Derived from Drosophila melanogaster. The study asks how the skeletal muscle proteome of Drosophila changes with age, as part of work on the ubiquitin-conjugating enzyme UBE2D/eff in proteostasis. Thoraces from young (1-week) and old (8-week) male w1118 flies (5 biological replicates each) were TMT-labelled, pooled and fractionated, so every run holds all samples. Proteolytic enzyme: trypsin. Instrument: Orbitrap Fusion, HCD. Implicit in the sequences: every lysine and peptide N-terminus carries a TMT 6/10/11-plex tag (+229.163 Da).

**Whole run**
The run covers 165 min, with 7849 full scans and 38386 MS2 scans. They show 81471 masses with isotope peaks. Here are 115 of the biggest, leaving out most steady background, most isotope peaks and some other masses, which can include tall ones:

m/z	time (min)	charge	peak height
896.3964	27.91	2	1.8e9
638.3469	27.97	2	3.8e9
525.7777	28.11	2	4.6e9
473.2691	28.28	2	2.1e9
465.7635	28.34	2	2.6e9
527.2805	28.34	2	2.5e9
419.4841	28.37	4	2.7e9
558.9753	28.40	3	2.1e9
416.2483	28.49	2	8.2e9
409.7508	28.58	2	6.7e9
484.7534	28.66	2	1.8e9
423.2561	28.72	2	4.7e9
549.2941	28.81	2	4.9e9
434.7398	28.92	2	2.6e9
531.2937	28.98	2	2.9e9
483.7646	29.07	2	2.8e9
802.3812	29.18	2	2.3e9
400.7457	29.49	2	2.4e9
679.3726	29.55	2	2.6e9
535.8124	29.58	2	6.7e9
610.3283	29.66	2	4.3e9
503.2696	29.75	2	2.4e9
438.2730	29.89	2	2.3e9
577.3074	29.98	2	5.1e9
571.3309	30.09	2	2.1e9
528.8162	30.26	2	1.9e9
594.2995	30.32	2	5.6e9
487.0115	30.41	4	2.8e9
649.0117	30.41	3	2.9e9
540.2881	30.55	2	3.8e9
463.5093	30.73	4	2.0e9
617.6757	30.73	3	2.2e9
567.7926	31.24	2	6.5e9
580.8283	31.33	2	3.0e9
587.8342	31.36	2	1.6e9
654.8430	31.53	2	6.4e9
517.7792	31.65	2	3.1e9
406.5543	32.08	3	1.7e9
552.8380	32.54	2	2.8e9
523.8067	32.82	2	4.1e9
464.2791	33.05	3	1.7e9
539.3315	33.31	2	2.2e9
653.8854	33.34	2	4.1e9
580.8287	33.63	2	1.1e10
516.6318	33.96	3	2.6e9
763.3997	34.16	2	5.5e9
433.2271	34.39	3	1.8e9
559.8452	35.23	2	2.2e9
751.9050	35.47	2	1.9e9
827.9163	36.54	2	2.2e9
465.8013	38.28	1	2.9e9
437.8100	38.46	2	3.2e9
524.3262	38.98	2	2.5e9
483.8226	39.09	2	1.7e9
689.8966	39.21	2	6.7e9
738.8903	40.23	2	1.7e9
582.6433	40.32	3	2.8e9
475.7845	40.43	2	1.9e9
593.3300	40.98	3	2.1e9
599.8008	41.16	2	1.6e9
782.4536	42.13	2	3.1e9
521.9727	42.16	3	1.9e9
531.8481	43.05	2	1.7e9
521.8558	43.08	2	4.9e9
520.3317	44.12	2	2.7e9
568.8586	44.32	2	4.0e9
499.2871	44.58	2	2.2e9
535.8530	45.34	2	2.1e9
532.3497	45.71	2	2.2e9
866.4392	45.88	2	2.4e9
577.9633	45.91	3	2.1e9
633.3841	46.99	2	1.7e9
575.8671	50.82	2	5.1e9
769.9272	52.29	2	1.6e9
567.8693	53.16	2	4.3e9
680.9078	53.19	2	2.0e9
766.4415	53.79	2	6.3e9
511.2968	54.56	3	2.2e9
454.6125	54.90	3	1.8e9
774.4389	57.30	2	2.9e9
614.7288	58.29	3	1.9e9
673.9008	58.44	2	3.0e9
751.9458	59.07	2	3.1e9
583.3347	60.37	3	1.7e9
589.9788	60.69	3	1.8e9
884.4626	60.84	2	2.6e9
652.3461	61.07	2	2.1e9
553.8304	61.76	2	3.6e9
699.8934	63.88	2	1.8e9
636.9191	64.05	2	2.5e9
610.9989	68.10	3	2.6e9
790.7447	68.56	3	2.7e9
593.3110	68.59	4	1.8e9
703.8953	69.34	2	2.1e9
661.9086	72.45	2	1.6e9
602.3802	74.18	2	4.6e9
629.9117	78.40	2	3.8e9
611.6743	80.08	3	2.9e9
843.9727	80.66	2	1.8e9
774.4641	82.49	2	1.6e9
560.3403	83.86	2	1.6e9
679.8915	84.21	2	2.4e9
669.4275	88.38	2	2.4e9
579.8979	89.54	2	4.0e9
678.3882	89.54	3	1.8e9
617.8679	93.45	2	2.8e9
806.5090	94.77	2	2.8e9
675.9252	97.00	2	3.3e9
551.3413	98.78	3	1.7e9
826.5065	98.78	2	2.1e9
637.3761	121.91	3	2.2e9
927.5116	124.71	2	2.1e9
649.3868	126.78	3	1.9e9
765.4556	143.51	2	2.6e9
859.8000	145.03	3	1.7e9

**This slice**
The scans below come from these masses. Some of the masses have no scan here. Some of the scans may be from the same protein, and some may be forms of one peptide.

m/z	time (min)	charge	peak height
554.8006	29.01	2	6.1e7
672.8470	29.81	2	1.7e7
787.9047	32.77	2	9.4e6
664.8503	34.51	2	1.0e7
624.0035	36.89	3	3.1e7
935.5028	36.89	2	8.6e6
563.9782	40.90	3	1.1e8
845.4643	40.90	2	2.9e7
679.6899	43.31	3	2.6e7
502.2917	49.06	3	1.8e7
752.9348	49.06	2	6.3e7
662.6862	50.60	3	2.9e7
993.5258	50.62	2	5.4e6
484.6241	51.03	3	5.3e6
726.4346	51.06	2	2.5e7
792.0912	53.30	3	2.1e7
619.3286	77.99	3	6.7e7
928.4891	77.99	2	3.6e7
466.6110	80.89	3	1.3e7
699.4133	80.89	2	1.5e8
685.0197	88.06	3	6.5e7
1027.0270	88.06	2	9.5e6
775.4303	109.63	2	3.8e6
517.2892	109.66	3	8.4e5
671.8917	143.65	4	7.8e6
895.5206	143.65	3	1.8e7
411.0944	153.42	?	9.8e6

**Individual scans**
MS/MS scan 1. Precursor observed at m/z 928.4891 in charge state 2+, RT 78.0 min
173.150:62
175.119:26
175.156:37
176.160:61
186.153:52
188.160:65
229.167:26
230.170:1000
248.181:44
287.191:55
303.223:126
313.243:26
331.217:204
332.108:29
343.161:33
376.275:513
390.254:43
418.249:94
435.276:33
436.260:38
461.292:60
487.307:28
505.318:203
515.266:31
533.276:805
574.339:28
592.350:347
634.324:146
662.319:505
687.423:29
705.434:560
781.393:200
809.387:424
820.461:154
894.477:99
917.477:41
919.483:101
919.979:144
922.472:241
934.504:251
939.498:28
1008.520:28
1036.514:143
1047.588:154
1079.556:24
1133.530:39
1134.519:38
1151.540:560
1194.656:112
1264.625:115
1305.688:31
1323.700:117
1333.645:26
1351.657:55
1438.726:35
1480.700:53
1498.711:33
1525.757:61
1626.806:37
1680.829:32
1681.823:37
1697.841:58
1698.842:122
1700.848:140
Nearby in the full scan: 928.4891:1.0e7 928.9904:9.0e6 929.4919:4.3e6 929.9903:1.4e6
Fragment matches: 376.28: y1, 505.32: y2, 592.35: y3, 705.43: y4, 820.46: y5, 934.50: y6, 1047.59: y7, 1194.66: y8, 1323.70: y9, 1438.73: y10, 1525.76: y11, 331.22: b1, 418.25: b2, 533.28: b3, 662.32: b4, 809.39: b5, 922.47: b6, 1036.51: b7, 1151.54: b8, 1264.63: b9, 1351.66: b10, 1480.70: b11, 487.31: y2-18, 574.34: y3-18, 687.42: y4-18, 917.48: y6-17, 1305.69: y9-18, 515.27: b3-18, 1133.53: b8-18, 1134.52: b8-17, 1333.65: b10-18, 303.22: a1, 390.25: a2, 634.32: a4, 781.39: a5, 894.48: a6, 1008.52: a7, 919.48: precursor-18^2, 919.98: precursor-17^2, 332.11: internal SDE, 343.16: internal LND, 230.17: whole tag
Best match: TSDEFLNDLSEK, high
Protein: Muscle-specific protein 300 kDa (Msp300, M9MRD1)

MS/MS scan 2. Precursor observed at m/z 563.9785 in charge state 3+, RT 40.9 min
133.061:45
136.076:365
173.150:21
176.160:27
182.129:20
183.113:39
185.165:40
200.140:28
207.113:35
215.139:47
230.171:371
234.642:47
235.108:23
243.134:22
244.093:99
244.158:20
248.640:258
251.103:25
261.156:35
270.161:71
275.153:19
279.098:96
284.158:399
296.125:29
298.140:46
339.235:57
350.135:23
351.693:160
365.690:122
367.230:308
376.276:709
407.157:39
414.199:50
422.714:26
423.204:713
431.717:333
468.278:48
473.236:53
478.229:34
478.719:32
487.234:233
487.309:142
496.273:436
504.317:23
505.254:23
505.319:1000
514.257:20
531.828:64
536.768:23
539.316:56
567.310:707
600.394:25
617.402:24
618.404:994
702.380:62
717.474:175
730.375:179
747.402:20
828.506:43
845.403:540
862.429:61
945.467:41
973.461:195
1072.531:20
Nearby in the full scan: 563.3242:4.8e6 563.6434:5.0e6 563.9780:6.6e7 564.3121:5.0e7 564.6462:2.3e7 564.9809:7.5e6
Fragment matches: 376.28: y1, 505.32: y2, 618.40: y3, 717.47: y4, 367.23: b1, 496.27: b2, 248.64: b2^2, 567.31: b3, 284.16: b3^2, 730.38: b4, 365.69: b4^2, 845.40: b5, 423.20: b5^2, 973.46: b6, 487.23: b6^2, 1072.53: b7, 536.77: b7^2, 487.31: y2-18, 244.16: y2-18^2, 600.39: y3-18, 828.51: y5-17, 275.15: b3-18^2, 414.20: b5-18^2, 478.23: b6-18^2, 478.72: b6-17^2, 339.24: a1, 468.28: a2, 539.32: a3, 702.38: a4, 945.47: a6, 207.11: internal AY-28, 215.14: internal LE-28, 235.11: internal AY, 243.13: internal LE, 244.09: internal DQ, 251.10: internal YD-28, 279.10: internal YD, 350.14: internal AYD, 407.16: internal YDQ, 136.08: immonium Y, 230.17: whole tag
Best match: HEAYDQVLEK, high
Protein: Muscle-specific protein 300 kDa (Msp300, M9MRD1)

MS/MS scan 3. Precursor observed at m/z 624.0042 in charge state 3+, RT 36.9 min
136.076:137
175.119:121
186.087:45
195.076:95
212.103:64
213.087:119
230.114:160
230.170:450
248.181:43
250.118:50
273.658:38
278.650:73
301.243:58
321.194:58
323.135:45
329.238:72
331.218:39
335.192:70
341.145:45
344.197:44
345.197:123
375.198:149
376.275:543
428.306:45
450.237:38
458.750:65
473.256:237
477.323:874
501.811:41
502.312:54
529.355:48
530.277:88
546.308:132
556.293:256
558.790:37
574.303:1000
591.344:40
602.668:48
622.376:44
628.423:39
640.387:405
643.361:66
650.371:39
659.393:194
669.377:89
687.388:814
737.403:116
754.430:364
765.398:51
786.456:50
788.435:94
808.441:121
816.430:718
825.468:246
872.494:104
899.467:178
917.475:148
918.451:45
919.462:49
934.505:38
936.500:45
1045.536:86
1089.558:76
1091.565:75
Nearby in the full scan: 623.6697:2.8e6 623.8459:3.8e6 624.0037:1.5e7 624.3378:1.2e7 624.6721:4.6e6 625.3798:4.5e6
Fragment matches: 376.28: y1, 477.32: y2, 640.39: y3, 754.43: y4, 825.47: y5, 345.20: b1, 473.26: b2, 574.30: b3, 687.39: b4, 816.43: b5, 917.48: b6, 1045.54: b7, 622.38: y3-18, 737.40: y4-17, 808.44: y5-17, 936.50: y6-17, 556.29: b3-18, 669.38: b4-18, 899.47: b6-18, 546.31: a3, 659.39: a4, 788.44: a5, 186.09: internal AN, 212.10: internal QT-18, 230.11: internal QT, 136.08: immonium Y, 230.17: whole tag
Best match: DQTIETQANYTK, high
Protein: Muscle-specific protein 300 kDa (Msp300, M9MRD1)

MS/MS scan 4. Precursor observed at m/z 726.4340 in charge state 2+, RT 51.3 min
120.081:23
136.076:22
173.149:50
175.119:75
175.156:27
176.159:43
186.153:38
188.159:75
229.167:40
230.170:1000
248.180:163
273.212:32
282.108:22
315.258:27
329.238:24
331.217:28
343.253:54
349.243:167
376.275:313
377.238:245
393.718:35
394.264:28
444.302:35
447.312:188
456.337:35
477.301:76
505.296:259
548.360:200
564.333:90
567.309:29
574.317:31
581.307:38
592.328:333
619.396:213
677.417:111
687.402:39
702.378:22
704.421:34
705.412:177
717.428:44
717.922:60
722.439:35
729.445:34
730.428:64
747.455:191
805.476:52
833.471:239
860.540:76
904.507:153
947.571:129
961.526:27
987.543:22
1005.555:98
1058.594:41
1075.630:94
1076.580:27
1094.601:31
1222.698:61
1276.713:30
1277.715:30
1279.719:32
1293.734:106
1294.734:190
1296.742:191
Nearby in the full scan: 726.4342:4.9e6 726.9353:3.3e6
Fragment matches: 376.28: y1, 447.31: y2, 548.36: y3, 619.40: y4, 747.46: y5, 860.54: y6, 947.57: y7, 1075.63: y8, 377.24: b1, 505.30: b2, 592.33: b3, 705.41: b4, 833.47: b5, 904.51: b6, 1005.56: b7, 729.45: y5-18, 730.43: y5-17, 574.32: b3-18, 687.40: b4-18, 987.54: b7-18, 349.24: a1, 477.30: a2, 564.33: a3, 677.42: a4, 805.48: a5, 717.43: precursor-18^2, 717.92: precursor-17^2, 120.08: immonium F, 230.17: whole tag
Best match: FQSIQATAK, high
Protein: Muscle-specific protein 300 kDa (Msp300, M9MRD1)

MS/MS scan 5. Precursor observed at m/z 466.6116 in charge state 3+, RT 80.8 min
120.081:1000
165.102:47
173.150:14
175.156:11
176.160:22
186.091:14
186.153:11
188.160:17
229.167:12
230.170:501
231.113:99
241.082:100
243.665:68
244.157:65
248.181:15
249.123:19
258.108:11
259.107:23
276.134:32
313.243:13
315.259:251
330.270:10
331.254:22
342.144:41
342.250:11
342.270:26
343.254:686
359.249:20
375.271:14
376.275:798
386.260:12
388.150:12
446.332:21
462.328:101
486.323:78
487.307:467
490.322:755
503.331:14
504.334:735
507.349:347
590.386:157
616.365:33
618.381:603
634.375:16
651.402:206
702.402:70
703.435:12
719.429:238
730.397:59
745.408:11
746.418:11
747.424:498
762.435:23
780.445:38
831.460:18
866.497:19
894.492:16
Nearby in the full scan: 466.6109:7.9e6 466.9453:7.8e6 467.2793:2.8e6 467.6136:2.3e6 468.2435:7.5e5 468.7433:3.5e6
Fragment matches: 376.28: y1, 504.33: y2, 651.40: y3, 780.45: y4, 343.25: b1, 490.32: b2, 618.38: b3, 747.42: b4, 894.49: b5, 359.25: y1-17, 486.32: y2-18, 487.31: y2-17, 244.16: y2-17^2, 634.38: y3-17, 762.44: y4-18, 730.40: b4-17, 315.26: a1, 462.33: a2, 590.39: a3, 719.43: a4, 866.50: a5, 258.11: internal QE, 276.13: internal FQ, 120.08: immonium F, 230.17: whole tag
Best match: IFQEFQK, high
Protein: Muscle-specific protein 300 kDa (Msp300, M9MRD1)

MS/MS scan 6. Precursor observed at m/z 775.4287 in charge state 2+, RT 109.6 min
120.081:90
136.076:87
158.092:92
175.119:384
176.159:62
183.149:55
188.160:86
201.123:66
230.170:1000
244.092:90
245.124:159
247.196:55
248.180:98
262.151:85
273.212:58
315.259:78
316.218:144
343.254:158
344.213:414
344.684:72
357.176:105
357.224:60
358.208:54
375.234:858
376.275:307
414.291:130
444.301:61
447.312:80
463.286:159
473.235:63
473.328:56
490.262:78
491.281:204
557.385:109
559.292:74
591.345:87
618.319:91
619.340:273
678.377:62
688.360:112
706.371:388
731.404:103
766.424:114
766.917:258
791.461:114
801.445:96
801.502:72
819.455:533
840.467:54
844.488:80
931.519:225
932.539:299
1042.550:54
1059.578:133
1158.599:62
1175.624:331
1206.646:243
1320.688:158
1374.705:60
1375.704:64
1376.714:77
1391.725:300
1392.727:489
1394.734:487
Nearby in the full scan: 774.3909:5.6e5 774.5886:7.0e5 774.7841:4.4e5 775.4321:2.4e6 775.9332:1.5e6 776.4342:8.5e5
Fragment matches: 175.12: y1, 262.15: y2, 375.23: y3, 490.26: y4, 618.32: y5, 731.40: y6, 844.49: y7, 931.52: y8, 1059.58: y9, 1206.65: y10, 344.21: b1, 491.28: b2, 619.34: b3, 706.37: b4, 819.46: b5, 932.54: b6, 1175.62: b8, 158.09: y1-17, 245.12: y2-17, 357.22: y3-18, 358.21: y3-17, 473.24: y4-17, 1042.55: y9-17, 688.36: b4-18, 801.45: b5-18, 1158.60: b8-17, 316.22: a1, 463.29: a2, 591.35: a3, 678.38: a4, 791.46: a5, 766.42: precursor-18^2, 766.92: precursor-17^2, 201.12: internal SL, 244.09: internal QD, 357.18: internal IQD, 120.08: immonium F, 230.17: whole tag
Best match: NFQSLIQDLSR, high
Protein: Muscle-specific protein 300 kDa (Msp300, M9MRD1)

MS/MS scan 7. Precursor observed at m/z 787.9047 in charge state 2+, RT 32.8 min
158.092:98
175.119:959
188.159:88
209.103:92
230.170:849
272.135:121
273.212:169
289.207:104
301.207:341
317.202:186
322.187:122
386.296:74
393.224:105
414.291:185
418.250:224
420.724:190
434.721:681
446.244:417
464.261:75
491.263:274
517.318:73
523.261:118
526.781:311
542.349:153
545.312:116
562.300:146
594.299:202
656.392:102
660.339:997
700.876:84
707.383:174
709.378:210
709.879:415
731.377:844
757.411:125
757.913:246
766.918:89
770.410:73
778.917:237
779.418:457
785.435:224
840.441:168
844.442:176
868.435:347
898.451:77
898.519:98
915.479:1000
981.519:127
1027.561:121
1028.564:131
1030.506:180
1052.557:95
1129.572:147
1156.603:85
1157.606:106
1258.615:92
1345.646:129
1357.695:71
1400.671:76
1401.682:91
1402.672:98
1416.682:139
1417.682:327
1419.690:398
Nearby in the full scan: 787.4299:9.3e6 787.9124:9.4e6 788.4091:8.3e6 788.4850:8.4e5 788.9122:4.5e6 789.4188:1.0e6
Fragment matches: 175.12: y1, 523.26: y4, 594.30: y5, 707.38: y6, 844.44: y7, 915.48: y8, 1030.51: y9, 1129.57: y10, 1258.62: y11, 317.20: b1, 446.24: b2, 545.31: b3, 660.34: b4, 731.38: b5, 868.44: b6, 434.72: b6^2, 981.52: b7, 491.26: b7^2, 1052.56: b8, 526.78: b8^2, 562.30: b9^2, 158.09: y1-17, 272.14: y2-17, 898.45: y8-17, 289.21: a1, 418.25: a2, 517.32: a3, 840.44: a6, 209.10: internal AH, 322.19: internal AHL, 393.22: internal AHLA, 230.17: whole tag
Best match: SEVDAHLAAYNR, fairly high
Protein: Muscle-specific protein 300 kDa (Msp300, M9MRD1)

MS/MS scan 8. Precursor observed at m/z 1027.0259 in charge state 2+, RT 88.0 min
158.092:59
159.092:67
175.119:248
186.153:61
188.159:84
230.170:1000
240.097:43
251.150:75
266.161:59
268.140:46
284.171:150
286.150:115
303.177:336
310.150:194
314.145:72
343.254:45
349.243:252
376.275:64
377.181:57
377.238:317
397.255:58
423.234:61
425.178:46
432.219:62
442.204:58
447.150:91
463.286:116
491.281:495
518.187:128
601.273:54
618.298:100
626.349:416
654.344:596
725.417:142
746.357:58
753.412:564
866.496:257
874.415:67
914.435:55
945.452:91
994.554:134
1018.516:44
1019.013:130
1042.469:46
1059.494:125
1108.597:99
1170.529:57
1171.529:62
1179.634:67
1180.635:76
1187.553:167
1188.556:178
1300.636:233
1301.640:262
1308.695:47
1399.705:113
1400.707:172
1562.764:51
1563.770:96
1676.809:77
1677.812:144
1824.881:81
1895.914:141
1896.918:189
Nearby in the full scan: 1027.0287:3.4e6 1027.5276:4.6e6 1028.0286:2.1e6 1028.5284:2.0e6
Fragment matches: 175.12: y1, 303.18: y2, 432.22: y3, 618.30: y4, 746.36: y5, 874.42: y6, 945.45: y7, 1059.49: y8, 1187.55: y9, 1300.64: y10, 1399.71: y11, 1562.76: y12, 1676.81: y13, 377.24: b1, 491.28: b2, 654.34: b3, 753.41: b4, 866.50: b5, 994.55: b6, 1108.60: b7, 1179.63: b8, 158.09: y1-17, 286.15: y2-17, 601.27: y4-17, 1042.47: y8-17, 1170.53: y9-17, 349.24: a1, 463.29: a2, 626.35: a3, 725.42: a4, 1018.52: precursor-17^2, 314.15: internal QNA, 377.18: internal NYV, 442.20: internal QNAQ, 159.09: immonium W, 230.17: whole tag, 1171.53: y9-17 isotope, 1180.64: b8 isotope, 1188.56: y9 isotope, 1301.64: y10 isotope, 1400.71: y11 isotope, 1563.77: y12 isotope, 1677.81: y13 isotope
Best match: FNYVIQNAQQWEQR, high
Protein: Muscle-specific protein 300 kDa (Msp300, M9MRD1)

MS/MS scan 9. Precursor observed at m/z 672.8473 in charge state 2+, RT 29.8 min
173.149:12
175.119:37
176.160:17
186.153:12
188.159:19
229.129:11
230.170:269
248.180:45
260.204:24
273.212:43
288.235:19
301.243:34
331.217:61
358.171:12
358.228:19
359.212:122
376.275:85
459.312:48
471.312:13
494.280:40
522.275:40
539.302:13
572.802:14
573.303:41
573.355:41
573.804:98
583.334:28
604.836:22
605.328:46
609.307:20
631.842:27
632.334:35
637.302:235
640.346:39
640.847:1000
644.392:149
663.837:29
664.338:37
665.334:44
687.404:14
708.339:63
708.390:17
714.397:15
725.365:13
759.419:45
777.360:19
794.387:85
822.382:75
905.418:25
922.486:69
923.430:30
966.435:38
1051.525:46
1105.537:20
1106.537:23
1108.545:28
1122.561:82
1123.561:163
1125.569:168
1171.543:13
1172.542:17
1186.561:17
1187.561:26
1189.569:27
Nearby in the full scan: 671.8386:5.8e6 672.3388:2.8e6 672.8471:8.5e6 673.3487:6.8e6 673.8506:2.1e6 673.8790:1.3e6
Fragment matches: 376.28: y1, 708.39: y4, 359.21: b1, 522.28: b2, 637.30: b3, 708.34: b4, 822.38: b5, 459.31: y2-64, 573.36: y3-64, 644.39: y4-64, 759.42: y5-64, 922.49: y6-64, 905.42: b6-64, 331.22: a1, 494.28: a2, 609.31: a3, 794.39: a5, 640.85: precursor-64^2, 663.84: precursor-18^2, 664.34: precursor-17^2, 230.17: whole tag
Best match: EYDANM[Oxidation]K, high
Protein: Muscle-specific protein 300 kDa (Msp300, M9MRD1)

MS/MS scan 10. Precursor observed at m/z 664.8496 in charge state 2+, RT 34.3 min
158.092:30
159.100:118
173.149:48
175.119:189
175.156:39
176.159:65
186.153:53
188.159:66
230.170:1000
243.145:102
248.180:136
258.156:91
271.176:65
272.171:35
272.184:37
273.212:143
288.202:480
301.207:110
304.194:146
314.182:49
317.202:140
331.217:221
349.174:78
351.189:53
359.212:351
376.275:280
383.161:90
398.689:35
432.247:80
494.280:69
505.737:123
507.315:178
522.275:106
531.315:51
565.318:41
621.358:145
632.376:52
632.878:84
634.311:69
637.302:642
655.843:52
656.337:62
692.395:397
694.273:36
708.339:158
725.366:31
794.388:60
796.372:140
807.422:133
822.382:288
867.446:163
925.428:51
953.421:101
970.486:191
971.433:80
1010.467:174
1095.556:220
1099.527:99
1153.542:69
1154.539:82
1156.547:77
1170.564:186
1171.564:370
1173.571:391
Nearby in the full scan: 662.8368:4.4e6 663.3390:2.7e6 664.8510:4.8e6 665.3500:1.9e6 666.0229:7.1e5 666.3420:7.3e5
Against scan 9, the neutral mass is about 16.00 Da lighter. The peaks in common include scan 9's b1, b2, b3, b4, b5 and y1. Moved by the same mass: that scan's y4 to 692.40.
Fragment matches: 376.28: y1, 507.32: y2, 621.36: y3, 692.40: y4, 807.42: y5, 970.49: y6, 359.21: b1, 522.28: b2, 637.30: b3, 708.34: b4, 822.38: b5, 953.42: b6, 331.22: a1, 494.28: a2, 794.39: a5, 925.43: a6, 655.84: precursor-18^2, 656.34: precursor-17^2, 230.17: whole tag
Best match: EYDANMK, high
Protein: Muscle-specific protein 300 kDa (Msp300, M9MRD1)

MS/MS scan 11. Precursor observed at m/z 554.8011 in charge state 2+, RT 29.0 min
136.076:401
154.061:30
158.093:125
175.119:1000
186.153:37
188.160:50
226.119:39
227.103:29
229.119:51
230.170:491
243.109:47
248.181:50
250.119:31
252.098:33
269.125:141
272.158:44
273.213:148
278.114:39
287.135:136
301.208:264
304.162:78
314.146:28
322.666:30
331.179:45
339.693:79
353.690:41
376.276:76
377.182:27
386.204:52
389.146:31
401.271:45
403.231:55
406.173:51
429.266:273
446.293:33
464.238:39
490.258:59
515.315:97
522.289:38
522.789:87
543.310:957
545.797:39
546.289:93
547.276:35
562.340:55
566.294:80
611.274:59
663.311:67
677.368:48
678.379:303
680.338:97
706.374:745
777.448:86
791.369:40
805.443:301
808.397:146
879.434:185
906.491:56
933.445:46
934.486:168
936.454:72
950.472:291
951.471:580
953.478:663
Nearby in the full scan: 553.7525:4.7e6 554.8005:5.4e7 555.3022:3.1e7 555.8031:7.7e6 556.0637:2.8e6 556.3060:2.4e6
Fragment matches: 175.12: y1, 304.16: y2, 403.23: y3, 566.29: y4, 680.34: y5, 808.40: y6, 301.21: b1, 429.27: b2, 543.31: b3, 706.37: b4, 805.44: b5, 934.49: b6, 158.09: y1-17, 287.14: y2-17, 386.20: y3-17, 663.31: y5-17, 791.37: y6-17, 273.21: a1, 401.27: a2, 515.32: a3, 678.38: a4, 777.45: a5, 906.49: a6, 545.80: precursor-18^2, 546.29: precursor-17^2, 229.12: internal VE, 243.11: internal QN, 250.12: internal NY-28, 278.11: internal NY, 377.18: internal NYV, 406.17: internal QNY, 136.08: immonium Y, 230.17: whole tag
Best match: AQNYVER, high
Protein: Muscle-specific protein 300 kDa (Msp300, M9MRD1)

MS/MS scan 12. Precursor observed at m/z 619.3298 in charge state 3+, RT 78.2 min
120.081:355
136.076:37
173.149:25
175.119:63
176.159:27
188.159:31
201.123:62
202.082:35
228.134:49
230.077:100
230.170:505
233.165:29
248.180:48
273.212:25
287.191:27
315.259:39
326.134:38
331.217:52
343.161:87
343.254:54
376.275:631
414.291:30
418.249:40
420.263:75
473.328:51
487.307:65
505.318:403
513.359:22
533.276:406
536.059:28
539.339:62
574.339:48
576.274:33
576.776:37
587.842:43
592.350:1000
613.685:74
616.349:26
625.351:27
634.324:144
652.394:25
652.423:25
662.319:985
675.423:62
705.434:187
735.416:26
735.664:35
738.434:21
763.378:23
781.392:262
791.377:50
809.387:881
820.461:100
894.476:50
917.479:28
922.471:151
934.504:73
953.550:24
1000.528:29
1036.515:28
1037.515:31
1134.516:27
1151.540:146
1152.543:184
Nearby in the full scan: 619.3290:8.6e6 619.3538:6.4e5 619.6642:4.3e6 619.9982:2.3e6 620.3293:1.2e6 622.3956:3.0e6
Same neutral mass as scan 1, at another charge and at about the same time. Shared peaks include scan 1's b7, b8, y1, y2, y3, y4, y5 and y6.
Fragment matches: 376.28: y1, 505.32: y2, 592.35: y3, 705.43: y4, 820.46: y5, 934.50: y6, 763.38: y11^2, 331.22: b1, 418.25: b2, 533.28: b3, 662.32: b4, 809.39: b5, 922.47: b6, 1036.52: b7, 1151.54: b8, 487.31: y2-18, 574.34: y3-18, 917.48: y6-17, 791.38: b5-18, 1134.52: b8-17, 634.32: a4, 781.39: a5, 894.48: a6, 201.12: internal LS, 202.08: internal ND-28, 228.13: internal LN, 230.08: internal ND, 343.16: internal LND, 120.08: immonium F, 230.17: whole tag, 1037.52: b7 isotope, 1152.54: b8 isotope
Best match: TSDEFLNDLSEK, high
Protein: Muscle-specific protein 300 kDa (Msp300, M9MRD1)

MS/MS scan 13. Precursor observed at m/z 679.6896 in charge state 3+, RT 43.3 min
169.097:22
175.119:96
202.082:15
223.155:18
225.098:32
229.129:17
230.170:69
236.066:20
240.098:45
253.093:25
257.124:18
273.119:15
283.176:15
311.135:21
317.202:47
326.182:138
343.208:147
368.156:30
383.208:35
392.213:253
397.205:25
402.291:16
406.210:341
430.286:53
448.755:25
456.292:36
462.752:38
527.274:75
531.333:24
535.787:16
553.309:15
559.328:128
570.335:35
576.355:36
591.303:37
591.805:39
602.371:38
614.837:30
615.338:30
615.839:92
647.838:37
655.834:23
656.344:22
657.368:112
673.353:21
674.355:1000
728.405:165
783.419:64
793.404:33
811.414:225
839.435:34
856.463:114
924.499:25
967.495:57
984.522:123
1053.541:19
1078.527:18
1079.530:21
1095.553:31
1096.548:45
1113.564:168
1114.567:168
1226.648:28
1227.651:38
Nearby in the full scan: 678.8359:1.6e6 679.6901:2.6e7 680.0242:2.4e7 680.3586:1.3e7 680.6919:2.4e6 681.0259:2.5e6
Fragment matches: 175.12: y1, 343.21: y3, 456.29: y4, 570.34: y5, 657.37: y6, 728.41: y7, 856.46: y8, 984.52: y9, 1113.56: y10, 1226.65: y11, 317.20: b1, 430.29: b2, 559.33: b3, 674.36: b4, 811.41: b5, 406.21: b5^2, 924.50: b6, 462.75: b6^2, 1053.54: b7, 527.27: b7^2, 591.30: b8^2, 229.13: y2-17, 326.18: y3-17, 553.31: y5-17, 839.44: y8-17, 967.50: y9-17, 1095.55: y10-18, 673.35: y12-18^2, 656.34: b4-18, 793.40: b5-18, 397.21: b5-18^2, 402.29: a2, 531.33: a3, 783.42: a5, 169.10: internal PA, 202.08: internal SN, 225.10: internal DH-28, 253.09: internal DH, 257.12: internal QQ, 273.12: internal ASN, 230.17: whole tag, 591.81: b8^2 isotope, 1114.57: y10 isotope, 1227.65: y11 isotope
Best match: SLEDHIEQQASNIPAR, high
Protein: Muscle-specific protein 300 kDa (Msp300, M9MRD1)

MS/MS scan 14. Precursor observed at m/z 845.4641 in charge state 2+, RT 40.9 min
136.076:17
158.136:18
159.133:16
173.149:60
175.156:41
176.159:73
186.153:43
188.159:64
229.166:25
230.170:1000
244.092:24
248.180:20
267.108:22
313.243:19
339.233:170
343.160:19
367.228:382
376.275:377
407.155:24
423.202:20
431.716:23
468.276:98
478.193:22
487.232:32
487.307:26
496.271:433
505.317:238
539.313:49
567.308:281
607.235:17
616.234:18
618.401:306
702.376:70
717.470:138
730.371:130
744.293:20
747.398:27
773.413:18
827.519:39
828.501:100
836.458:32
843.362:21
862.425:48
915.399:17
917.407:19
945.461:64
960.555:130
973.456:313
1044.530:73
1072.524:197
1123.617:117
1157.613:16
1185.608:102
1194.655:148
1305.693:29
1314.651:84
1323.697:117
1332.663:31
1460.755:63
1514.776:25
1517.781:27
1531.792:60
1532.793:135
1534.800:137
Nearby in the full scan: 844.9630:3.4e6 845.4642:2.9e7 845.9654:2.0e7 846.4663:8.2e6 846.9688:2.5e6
Same neutral mass as scan 2, at another charge and at about the same time. The peaks in common include scan 2's b5^2, b6, b6^2, b7, y1, y2, y3 and y4.
Fragment matches: 376.28: y1, 505.32: y2, 618.40: y3, 717.47: y4, 960.56: y6, 1123.62: y7, 1194.66: y8, 1323.70: y9, 367.23: b1, 496.27: b2, 567.31: b3, 730.37: b4, 423.20: b5^2, 973.46: b6, 487.23: b6^2, 1072.52: b7, 1185.61: b8, 1314.65: b9, 487.31: y2-18, 827.52: y5-18, 828.50: y5-17, 1305.69: y9-18, 339.23: a1, 468.28: a2, 539.31: a3, 702.38: a4, 945.46: a6, 1044.53: a7, 1157.61: a8, 836.46: precursor-18^2, 244.09: internal DQ, 343.16: internal DQV, 407.16: internal YDQ, 478.19: internal AYDQ, 136.08: immonium Y, 230.17: whole tag
Best match: HEAYDQVLEK, high
Protein: Muscle-specific protein 300 kDa (Msp300, M9MRD1)

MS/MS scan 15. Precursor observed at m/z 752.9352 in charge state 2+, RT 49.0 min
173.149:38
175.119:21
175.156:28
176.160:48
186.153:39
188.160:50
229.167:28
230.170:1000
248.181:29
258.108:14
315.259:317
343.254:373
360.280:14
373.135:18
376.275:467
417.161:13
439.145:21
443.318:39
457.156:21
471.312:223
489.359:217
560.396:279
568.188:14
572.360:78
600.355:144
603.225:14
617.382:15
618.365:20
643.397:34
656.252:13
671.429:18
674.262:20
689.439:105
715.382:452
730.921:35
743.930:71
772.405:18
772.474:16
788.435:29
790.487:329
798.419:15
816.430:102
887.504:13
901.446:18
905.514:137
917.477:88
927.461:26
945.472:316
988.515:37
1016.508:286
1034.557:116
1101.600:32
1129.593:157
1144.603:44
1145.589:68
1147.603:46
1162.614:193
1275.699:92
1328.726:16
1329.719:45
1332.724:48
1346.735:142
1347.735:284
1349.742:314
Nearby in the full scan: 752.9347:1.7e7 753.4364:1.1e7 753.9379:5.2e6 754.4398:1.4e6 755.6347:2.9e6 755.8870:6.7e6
Fragment matches: 376.28: y1, 489.36: y2, 560.40: y3, 689.44: y4, 790.49: y5, 905.51: y6, 1034.56: y7, 1162.61: y8, 343.25: b1, 471.31: b2, 600.36: b3, 715.38: b4, 816.43: b5, 945.47: b6, 1016.51: b7, 1129.59: b8, 671.43: y4-18, 772.47: y5-18, 887.50: y6-18, 1144.60: y8-18, 1145.59: y8-17, 798.42: b5-18, 927.46: b6-18, 315.26: a1, 443.32: a2, 572.36: a3, 788.44: a5, 917.48: a6, 988.52: a7, 1101.60: a8, 743.93: precursor-18^2, 258.11: internal QE, 373.14: internal QED, 417.16: internal DTEA, 230.17: whole tag
Best match: IQEDTEALK, high
Protein: Muscle-specific protein 300 kDa (Msp300, M9MRD1)

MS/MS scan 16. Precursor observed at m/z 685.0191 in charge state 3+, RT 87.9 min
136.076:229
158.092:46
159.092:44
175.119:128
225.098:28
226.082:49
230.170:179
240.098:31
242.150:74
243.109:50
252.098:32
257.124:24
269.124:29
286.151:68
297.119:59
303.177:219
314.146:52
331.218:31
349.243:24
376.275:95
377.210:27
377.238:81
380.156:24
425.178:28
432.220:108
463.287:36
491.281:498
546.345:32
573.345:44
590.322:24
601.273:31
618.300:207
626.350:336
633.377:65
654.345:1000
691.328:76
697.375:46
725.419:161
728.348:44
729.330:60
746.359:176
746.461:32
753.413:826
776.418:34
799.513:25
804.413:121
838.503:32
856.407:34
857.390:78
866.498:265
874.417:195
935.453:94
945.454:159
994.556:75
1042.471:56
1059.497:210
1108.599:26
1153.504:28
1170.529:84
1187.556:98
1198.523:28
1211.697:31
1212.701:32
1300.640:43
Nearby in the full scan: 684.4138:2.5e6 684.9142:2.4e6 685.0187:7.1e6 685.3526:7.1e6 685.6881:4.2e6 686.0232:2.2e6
The same neutral mass as scan 8, at another charge and at about the same time. Shared peaks include that scan's y3, y4, y5, y6, y7, y8, y9 and y10.
Fragment matches: 175.12: y1, 303.18: y2, 432.22: y3, 618.30: y4, 746.36: y5, 874.42: y6, 945.45: y7, 1059.50: y8, 1187.56: y9, 1300.64: y10, 377.24: b1, 491.28: b2, 654.35: b3, 753.41: b4, 866.50: b5, 994.56: b6, 1108.60: b7, 158.09: y1-17, 286.15: y2-17, 601.27: y4-17, 728.35: y5-18, 729.33: y5-17, 856.41: y6-18, 857.39: y6-17, 1042.47: y8-17, 1170.53: y9-17, 349.24: a1, 463.29: a2, 626.35: a3, 725.42: a4, 838.50: a5, 242.15: internal IQ, 243.11: internal QN, 257.12: internal QQ, 314.15: internal QNA, 136.08: immonium Y, 159.09: immonium W, 230.17: whole tag
Best match: FNYVIQNAQQWEQR, high
Protein: Muscle-specific protein 300 kDa (Msp300, M9MRD1)

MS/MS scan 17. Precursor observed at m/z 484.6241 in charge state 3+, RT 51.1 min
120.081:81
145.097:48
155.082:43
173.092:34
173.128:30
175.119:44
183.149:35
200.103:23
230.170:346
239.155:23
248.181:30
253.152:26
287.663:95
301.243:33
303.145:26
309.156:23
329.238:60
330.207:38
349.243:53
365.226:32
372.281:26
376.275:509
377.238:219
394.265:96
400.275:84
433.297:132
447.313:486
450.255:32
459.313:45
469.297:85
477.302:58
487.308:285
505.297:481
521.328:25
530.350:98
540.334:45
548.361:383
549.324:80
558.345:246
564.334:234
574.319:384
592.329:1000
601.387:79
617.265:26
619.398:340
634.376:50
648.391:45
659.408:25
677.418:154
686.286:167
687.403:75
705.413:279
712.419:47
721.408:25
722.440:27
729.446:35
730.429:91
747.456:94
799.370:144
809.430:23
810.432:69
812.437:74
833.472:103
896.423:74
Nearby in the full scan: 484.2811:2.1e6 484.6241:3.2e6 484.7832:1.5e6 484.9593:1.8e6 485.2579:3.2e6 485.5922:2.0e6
Same neutral mass as scan 4, at another charge and at about the same time. Shared peaks include scan 4's b3, b4, b5, y1, y2, y3, y4 and y5.
Fragment matches: 376.28: y1, 447.31: y2, 548.36: y3, 619.40: y4, 747.46: y5, 377.24: b1, 505.30: b2, 592.33: b3, 705.41: b4, 833.47: b5, 530.35: y3-18, 601.39: y4-18, 729.45: y5-18, 730.43: y5-17, 365.23: y5-18^2, 574.32: b3-18, 687.40: b4-18, 349.24: a1, 477.30: a2, 564.33: a3, 677.42: a4, 145.10: internal AT-28, 155.08: internal AT-18, 173.09: internal AT, 200.10: internal QA, 120.08: immonium F, 230.17: whole tag
Best match: FQSIQATAK, high
Protein: Muscle-specific protein 300 kDa (Msp300, M9MRD1)

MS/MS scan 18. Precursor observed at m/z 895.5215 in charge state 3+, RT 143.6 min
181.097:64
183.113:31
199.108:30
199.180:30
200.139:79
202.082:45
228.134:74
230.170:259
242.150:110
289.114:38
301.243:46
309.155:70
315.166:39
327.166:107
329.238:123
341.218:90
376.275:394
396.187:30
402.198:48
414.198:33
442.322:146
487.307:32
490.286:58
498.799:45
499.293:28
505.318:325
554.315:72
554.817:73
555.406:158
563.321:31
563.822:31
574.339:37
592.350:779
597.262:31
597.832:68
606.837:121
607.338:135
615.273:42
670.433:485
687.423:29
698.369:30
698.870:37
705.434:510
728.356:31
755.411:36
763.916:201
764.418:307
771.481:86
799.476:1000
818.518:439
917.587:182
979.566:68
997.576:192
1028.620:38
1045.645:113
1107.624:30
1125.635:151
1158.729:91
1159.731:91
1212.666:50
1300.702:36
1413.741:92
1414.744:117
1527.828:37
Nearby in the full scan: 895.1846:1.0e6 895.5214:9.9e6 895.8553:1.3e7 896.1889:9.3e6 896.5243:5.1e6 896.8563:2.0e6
Fragment matches: 376.28: y1, 505.32: y2, 592.35: y3, 705.43: y4, 818.52: y5, 917.59: y6, 1045.65: y7, 1158.73: y8, 329.24: b1, 442.32: b2, 555.41: b3, 670.43: b4, 799.48: b5, 997.58: b7, 1125.64: b8, 1212.67: b9, 1413.74: b11, 487.31: y2-18, 574.34: y3-18, 687.42: y4-18, 1028.62: y7-17, 979.57: b7-18, 1107.62: b8-18, 301.24: a1, 771.48: a5, 181.10: internal PT-18, 199.11: internal PT, 200.14: internal NI-28, 202.08: internal SN, 228.13: internal NI, 242.15: internal LQ, 289.11: internal SSN, 309.16: internal PTQ-18, 315.17: internal SNI, 327.17: internal PTQ, 341.22: internal NIL, 402.20: internal SSNI, 414.20: internal PTQS, 615.27: internal PTQSSN, 230.17: whole tag, 1159.73: y8 isotope, 1414.74: b11 isotope
Best match: VLLDEPTQSSNILQVLLSEK, high
Protein: Muscle-specific protein 300 kDa (Msp300, M9MRD1)

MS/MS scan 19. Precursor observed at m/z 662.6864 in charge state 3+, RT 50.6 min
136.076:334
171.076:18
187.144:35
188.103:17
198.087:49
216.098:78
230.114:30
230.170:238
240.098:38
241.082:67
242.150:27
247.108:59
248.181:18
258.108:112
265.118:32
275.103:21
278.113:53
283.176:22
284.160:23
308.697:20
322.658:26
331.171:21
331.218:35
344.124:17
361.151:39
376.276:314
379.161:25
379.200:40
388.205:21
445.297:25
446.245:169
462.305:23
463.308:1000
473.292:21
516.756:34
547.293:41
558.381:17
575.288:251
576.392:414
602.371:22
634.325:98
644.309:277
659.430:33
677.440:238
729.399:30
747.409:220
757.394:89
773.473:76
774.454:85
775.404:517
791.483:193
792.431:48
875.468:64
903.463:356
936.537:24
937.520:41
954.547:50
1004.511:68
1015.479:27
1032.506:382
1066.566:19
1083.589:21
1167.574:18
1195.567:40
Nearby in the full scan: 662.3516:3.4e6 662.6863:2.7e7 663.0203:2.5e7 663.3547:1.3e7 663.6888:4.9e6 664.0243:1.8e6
Fragment matches: 376.28: y1, 463.31: y2, 576.39: y3, 677.44: y4, 791.48: y5, 954.55: y6, 1083.59: y7, 331.22: b1, 446.25: b2, 575.29: b3, 775.40: b5, 903.46: b6, 1032.51: b7, 1195.57: b8, 445.30: y2-18, 558.38: y3-18, 659.43: y4-18, 773.47: y5-18, 774.45: y5-17, 936.54: y6-18, 937.52: y6-17, 1066.57: y7-17, 644.31: b4-18, 757.39: b5-18, 1015.48: b7-17, 547.29: a3, 747.41: a5, 875.47: a6, 1004.51: a7, 1167.57: a8, 188.10: internal NT-28, 198.09: internal NT-18, 216.10: internal NT, 230.11: internal QE-28, 240.10: internal QE-18, 242.15: internal IQ, 258.11: internal QE, 278.11: internal YN, 361.15: internal YNT-18, 379.16: internal YNT, 136.08: immonium Y, 230.17: whole tag
Best match: TDESIQEYNTLSK, high
Protein: Muscle-specific protein 300 kDa (Msp300, M9MRD1)

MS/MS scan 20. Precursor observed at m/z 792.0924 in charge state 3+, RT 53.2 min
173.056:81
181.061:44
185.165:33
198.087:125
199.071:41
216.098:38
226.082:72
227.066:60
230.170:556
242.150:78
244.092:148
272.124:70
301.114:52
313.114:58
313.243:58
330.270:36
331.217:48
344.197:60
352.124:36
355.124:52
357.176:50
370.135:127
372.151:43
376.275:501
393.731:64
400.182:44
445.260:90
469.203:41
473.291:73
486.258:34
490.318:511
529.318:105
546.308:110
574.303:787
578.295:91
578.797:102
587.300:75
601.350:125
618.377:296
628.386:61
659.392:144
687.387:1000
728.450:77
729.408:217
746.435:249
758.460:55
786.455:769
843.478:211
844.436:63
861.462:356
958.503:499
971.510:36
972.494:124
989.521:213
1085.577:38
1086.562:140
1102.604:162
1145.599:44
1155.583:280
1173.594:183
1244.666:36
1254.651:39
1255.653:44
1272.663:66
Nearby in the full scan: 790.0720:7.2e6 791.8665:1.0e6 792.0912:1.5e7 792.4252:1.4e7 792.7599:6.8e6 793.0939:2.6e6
Fragment matches: 376.28: y1, 490.32: y2, 618.38: y3, 746.44: y4, 861.46: y5, 989.52: y6, 1102.60: y7, 844.44: y13^2, 331.22: b1, 445.26: b2, 574.30: b3, 687.39: b4, 786.46: b5, 843.48: b6, 958.50: b7, 1086.56: b8, 1173.59: b9, 1272.66: b10, 473.29: y2-17, 729.41: y4-17, 971.51: y6-18, 972.49: y6-17, 486.26: y6-18^2, 1085.58: y7-17, 1155.58: b9-18, 1254.65: b10-18, 546.31: a3, 659.39: a4, 758.46: a5, 1145.60: a9, 1244.67: a10, 173.06: internal GD, 198.09: internal QS-18, 216.10: internal QS, 226.08: internal NE-18, 242.15: internal LQ, 244.09: internal NE, 272.12: internal VGD, 301.11: internal GDQ, 357.18: internal NEI, 372.15: internal QDQ, 400.18: internal VGDQ, 230.17: whole tag, 1255.65: b10-18 isotope
Best match: TNEIVGDQSVLQDQQNK, high
Protein: Muscle-specific protein 300 kDa (Msp300, M9MRD1)

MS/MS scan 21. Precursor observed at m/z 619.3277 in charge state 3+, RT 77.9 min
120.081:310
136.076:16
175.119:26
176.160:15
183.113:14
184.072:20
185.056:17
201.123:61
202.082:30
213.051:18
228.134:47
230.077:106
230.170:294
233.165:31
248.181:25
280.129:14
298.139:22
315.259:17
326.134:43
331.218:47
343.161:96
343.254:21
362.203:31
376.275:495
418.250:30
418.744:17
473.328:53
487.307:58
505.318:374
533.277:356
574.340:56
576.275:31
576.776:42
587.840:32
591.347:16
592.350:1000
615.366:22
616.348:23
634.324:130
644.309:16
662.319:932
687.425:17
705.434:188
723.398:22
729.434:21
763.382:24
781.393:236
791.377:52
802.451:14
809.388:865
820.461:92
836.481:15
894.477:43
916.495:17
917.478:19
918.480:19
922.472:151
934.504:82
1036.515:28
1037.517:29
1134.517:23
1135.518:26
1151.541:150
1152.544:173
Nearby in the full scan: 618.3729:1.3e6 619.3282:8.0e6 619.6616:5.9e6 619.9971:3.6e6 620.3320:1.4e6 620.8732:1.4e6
The same neutral mass as scan 1, at another charge and at about the same time. The peaks in common include scan 1's b7, b8, y1, y2, y3, y4, y5 and y6.
Fragment matches: 376.28: y1, 505.32: y2, 592.35: y3, 705.43: y4, 820.46: y5, 934.50: y6, 763.38: y11^2, 331.22: b1, 418.25: b2, 533.28: b3, 662.32: b4, 809.39: b5, 922.47: b6, 1036.52: b7, 1151.54: b8, 487.31: y2-18, 574.34: y3-18, 687.43: y4-18, 802.45: y5-18, 916.50: y6-18, 917.48: y6-17, 644.31: b4-18, 791.38: b5-18, 1134.52: b8-17, 634.32: a4, 781.39: a5, 894.48: a6, 183.11: internal LS-18, 201.12: internal LS, 202.08: internal ND-28, 228.13: internal LN, 230.08: internal ND, 343.16: internal LND, 120.08: immonium F, 230.17: whole tag, 918.48: y6-17 isotope, 1037.52: b7 isotope, 1135.52: b8-17 isotope, 1152.54: b8 isotope
Best match: TSDEFLNDLSEK, high
Protein: Muscle-specific protein 300 kDa (Msp300, M9MRD1)

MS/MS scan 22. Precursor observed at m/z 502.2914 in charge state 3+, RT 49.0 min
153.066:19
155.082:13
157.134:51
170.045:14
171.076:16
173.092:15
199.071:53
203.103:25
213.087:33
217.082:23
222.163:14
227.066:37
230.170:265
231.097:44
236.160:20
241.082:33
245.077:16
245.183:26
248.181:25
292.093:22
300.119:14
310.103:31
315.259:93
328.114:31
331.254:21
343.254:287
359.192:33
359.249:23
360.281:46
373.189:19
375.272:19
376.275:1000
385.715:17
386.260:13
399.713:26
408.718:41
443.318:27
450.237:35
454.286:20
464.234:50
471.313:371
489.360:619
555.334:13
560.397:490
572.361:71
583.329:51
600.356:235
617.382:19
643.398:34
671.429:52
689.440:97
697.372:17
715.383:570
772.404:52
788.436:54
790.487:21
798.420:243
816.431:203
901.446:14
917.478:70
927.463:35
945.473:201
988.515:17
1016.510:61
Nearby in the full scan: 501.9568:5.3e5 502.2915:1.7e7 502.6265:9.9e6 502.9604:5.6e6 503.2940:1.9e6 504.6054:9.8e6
The same neutral mass as scan 15, in a different charge state and at about the same time. The peaks in common include scan 15's b5, b6, b7, y1, y2, y3, y4 and y5.
Fragment matches: 376.28: y1, 489.36: y2, 245.18: y2^2, 560.40: y3, 689.44: y4, 790.49: y5, 343.25: b1, 471.31: b2, 600.36: b3, 715.38: b4, 816.43: b5, 945.47: b6, 1016.51: b7, 359.25: y1-17, 671.43: y4-18, 454.29: b2-17, 583.33: b3-17, 697.37: b4-18, 798.42: b5-18, 927.46: b6-18, 315.26: a1, 443.32: a2, 572.36: a3, 788.44: a5, 917.48: a6, 988.52: a7, 199.07: internal DT-18, 203.10: internal TE-28, 213.09: internal TE-18, 217.08: internal DT, 227.07: internal ED-18, 231.10: internal TE, 245.08: internal ED, 230.17: whole tag
Best match: IQEDTEALK, high
Protein: Muscle-specific protein 300 kDa (Msp300, M9MRD1)

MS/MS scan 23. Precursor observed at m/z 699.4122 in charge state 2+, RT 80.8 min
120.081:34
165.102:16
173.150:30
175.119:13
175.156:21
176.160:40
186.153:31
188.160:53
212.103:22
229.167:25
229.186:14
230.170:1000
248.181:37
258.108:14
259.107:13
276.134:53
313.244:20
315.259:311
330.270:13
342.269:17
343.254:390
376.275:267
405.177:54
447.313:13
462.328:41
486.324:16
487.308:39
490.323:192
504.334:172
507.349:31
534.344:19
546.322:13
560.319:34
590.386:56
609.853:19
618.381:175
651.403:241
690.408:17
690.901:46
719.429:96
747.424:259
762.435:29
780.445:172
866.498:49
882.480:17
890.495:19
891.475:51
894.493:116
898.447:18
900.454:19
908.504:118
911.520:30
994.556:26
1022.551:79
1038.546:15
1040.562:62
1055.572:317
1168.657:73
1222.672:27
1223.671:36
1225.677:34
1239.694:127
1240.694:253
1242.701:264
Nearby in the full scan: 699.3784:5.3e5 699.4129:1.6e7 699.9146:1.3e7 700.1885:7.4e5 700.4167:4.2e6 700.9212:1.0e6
Same neutral mass as scan 5, at another charge and at about the same time. Shared peaks include scan 5's b2, b3, b4, b5, y1, y2, y3 and y4.
Fragment matches: 376.28: y1, 504.33: y2, 651.40: y3, 780.45: y4, 908.50: y5, 1055.57: y6, 343.25: b1, 490.32: b2, 618.38: b3, 747.42: b4, 894.49: b5, 1022.55: b6, 486.32: y2-18, 487.31: y2-17, 762.44: y4-18, 890.50: y5-18, 891.48: y5-17, 1038.55: y6-17, 315.26: a1, 462.33: a2, 590.39: a3, 719.43: a4, 866.50: a5, 994.56: a6, 690.41: precursor-18^2, 690.90: precursor-17^2, 258.11: internal QE, 276.13: internal FQ, 405.18: internal FQE, 120.08: immonium F, 230.17: whole tag
Best match: IFQEFQK, high
Protein: Muscle-specific protein 300 kDa (Msp300, M9MRD1)

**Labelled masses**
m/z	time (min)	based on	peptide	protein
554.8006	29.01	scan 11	AQNYVER	Msp300
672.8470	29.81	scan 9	EYDANM[Oxidation]K	Msp300
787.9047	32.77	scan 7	SEVDAHLAAYNR	Msp300
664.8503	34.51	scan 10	EYDANMK	Msp300
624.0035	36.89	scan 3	DQTIETQANYTK	Msp300
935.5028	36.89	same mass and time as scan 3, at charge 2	DQTIETQANYTK	Msp300
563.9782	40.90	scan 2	HEAYDQVLEK	Msp300
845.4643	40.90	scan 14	HEAYDQVLEK	Msp300
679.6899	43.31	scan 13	SLEDHIEQQASNIPAR	Msp300
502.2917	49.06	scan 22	IQEDTEALK	Msp300
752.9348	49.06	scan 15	IQEDTEALK	Msp300
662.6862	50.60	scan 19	TDESIQEYNTLSK	Msp300
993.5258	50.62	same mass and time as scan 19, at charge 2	TDESIQEYNTLSK	Msp300
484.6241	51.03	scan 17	FQSIQATAK	Msp300
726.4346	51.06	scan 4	FQSIQATAK	Msp300
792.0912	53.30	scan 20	TNEIVGDQSVLQDQQNK	Msp300
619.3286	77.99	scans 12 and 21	TSDEFLNDLSEK	Msp300
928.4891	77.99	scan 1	TSDEFLNDLSEK	Msp300
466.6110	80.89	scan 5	IFQEFQK	Msp300
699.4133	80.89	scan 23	IFQEFQK	Msp300
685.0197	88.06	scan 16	FNYVIQNAQQWEQR	Msp300
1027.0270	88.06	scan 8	FNYVIQNAQQWEQR	Msp300
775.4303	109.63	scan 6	NFQSLIQDLSR	Msp300
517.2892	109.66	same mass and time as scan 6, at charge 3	NFQSLIQDLSR	Msp300
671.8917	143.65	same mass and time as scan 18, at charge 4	VLLDEPTQSSNILQVLLSEK	Msp300
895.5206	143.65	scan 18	VLLDEPTQSSNILQVLLSEK	Msp300
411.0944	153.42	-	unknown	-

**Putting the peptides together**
- Scans 1, 2, 3, 4, 5, 6, 7, 8, 9, 10, 11, 12, 13, 14, 15, 16, 17, 18, 19, 20, 21, 22 and 23: 15 peptides of Muscle-specific protein 300 kDa (Msp300, M9MRD1). These scans cover residues 933-944, 1131-1137, 1350-1360, 1488-1501, 3402-3414, 3430-3439, 3666-3682, 4095-4114, 4342-4357, 4478-4486, 4698-4704, 5359-5365, 5869-5877, 5924-5935 and 6184-6195 of its 12345 residues.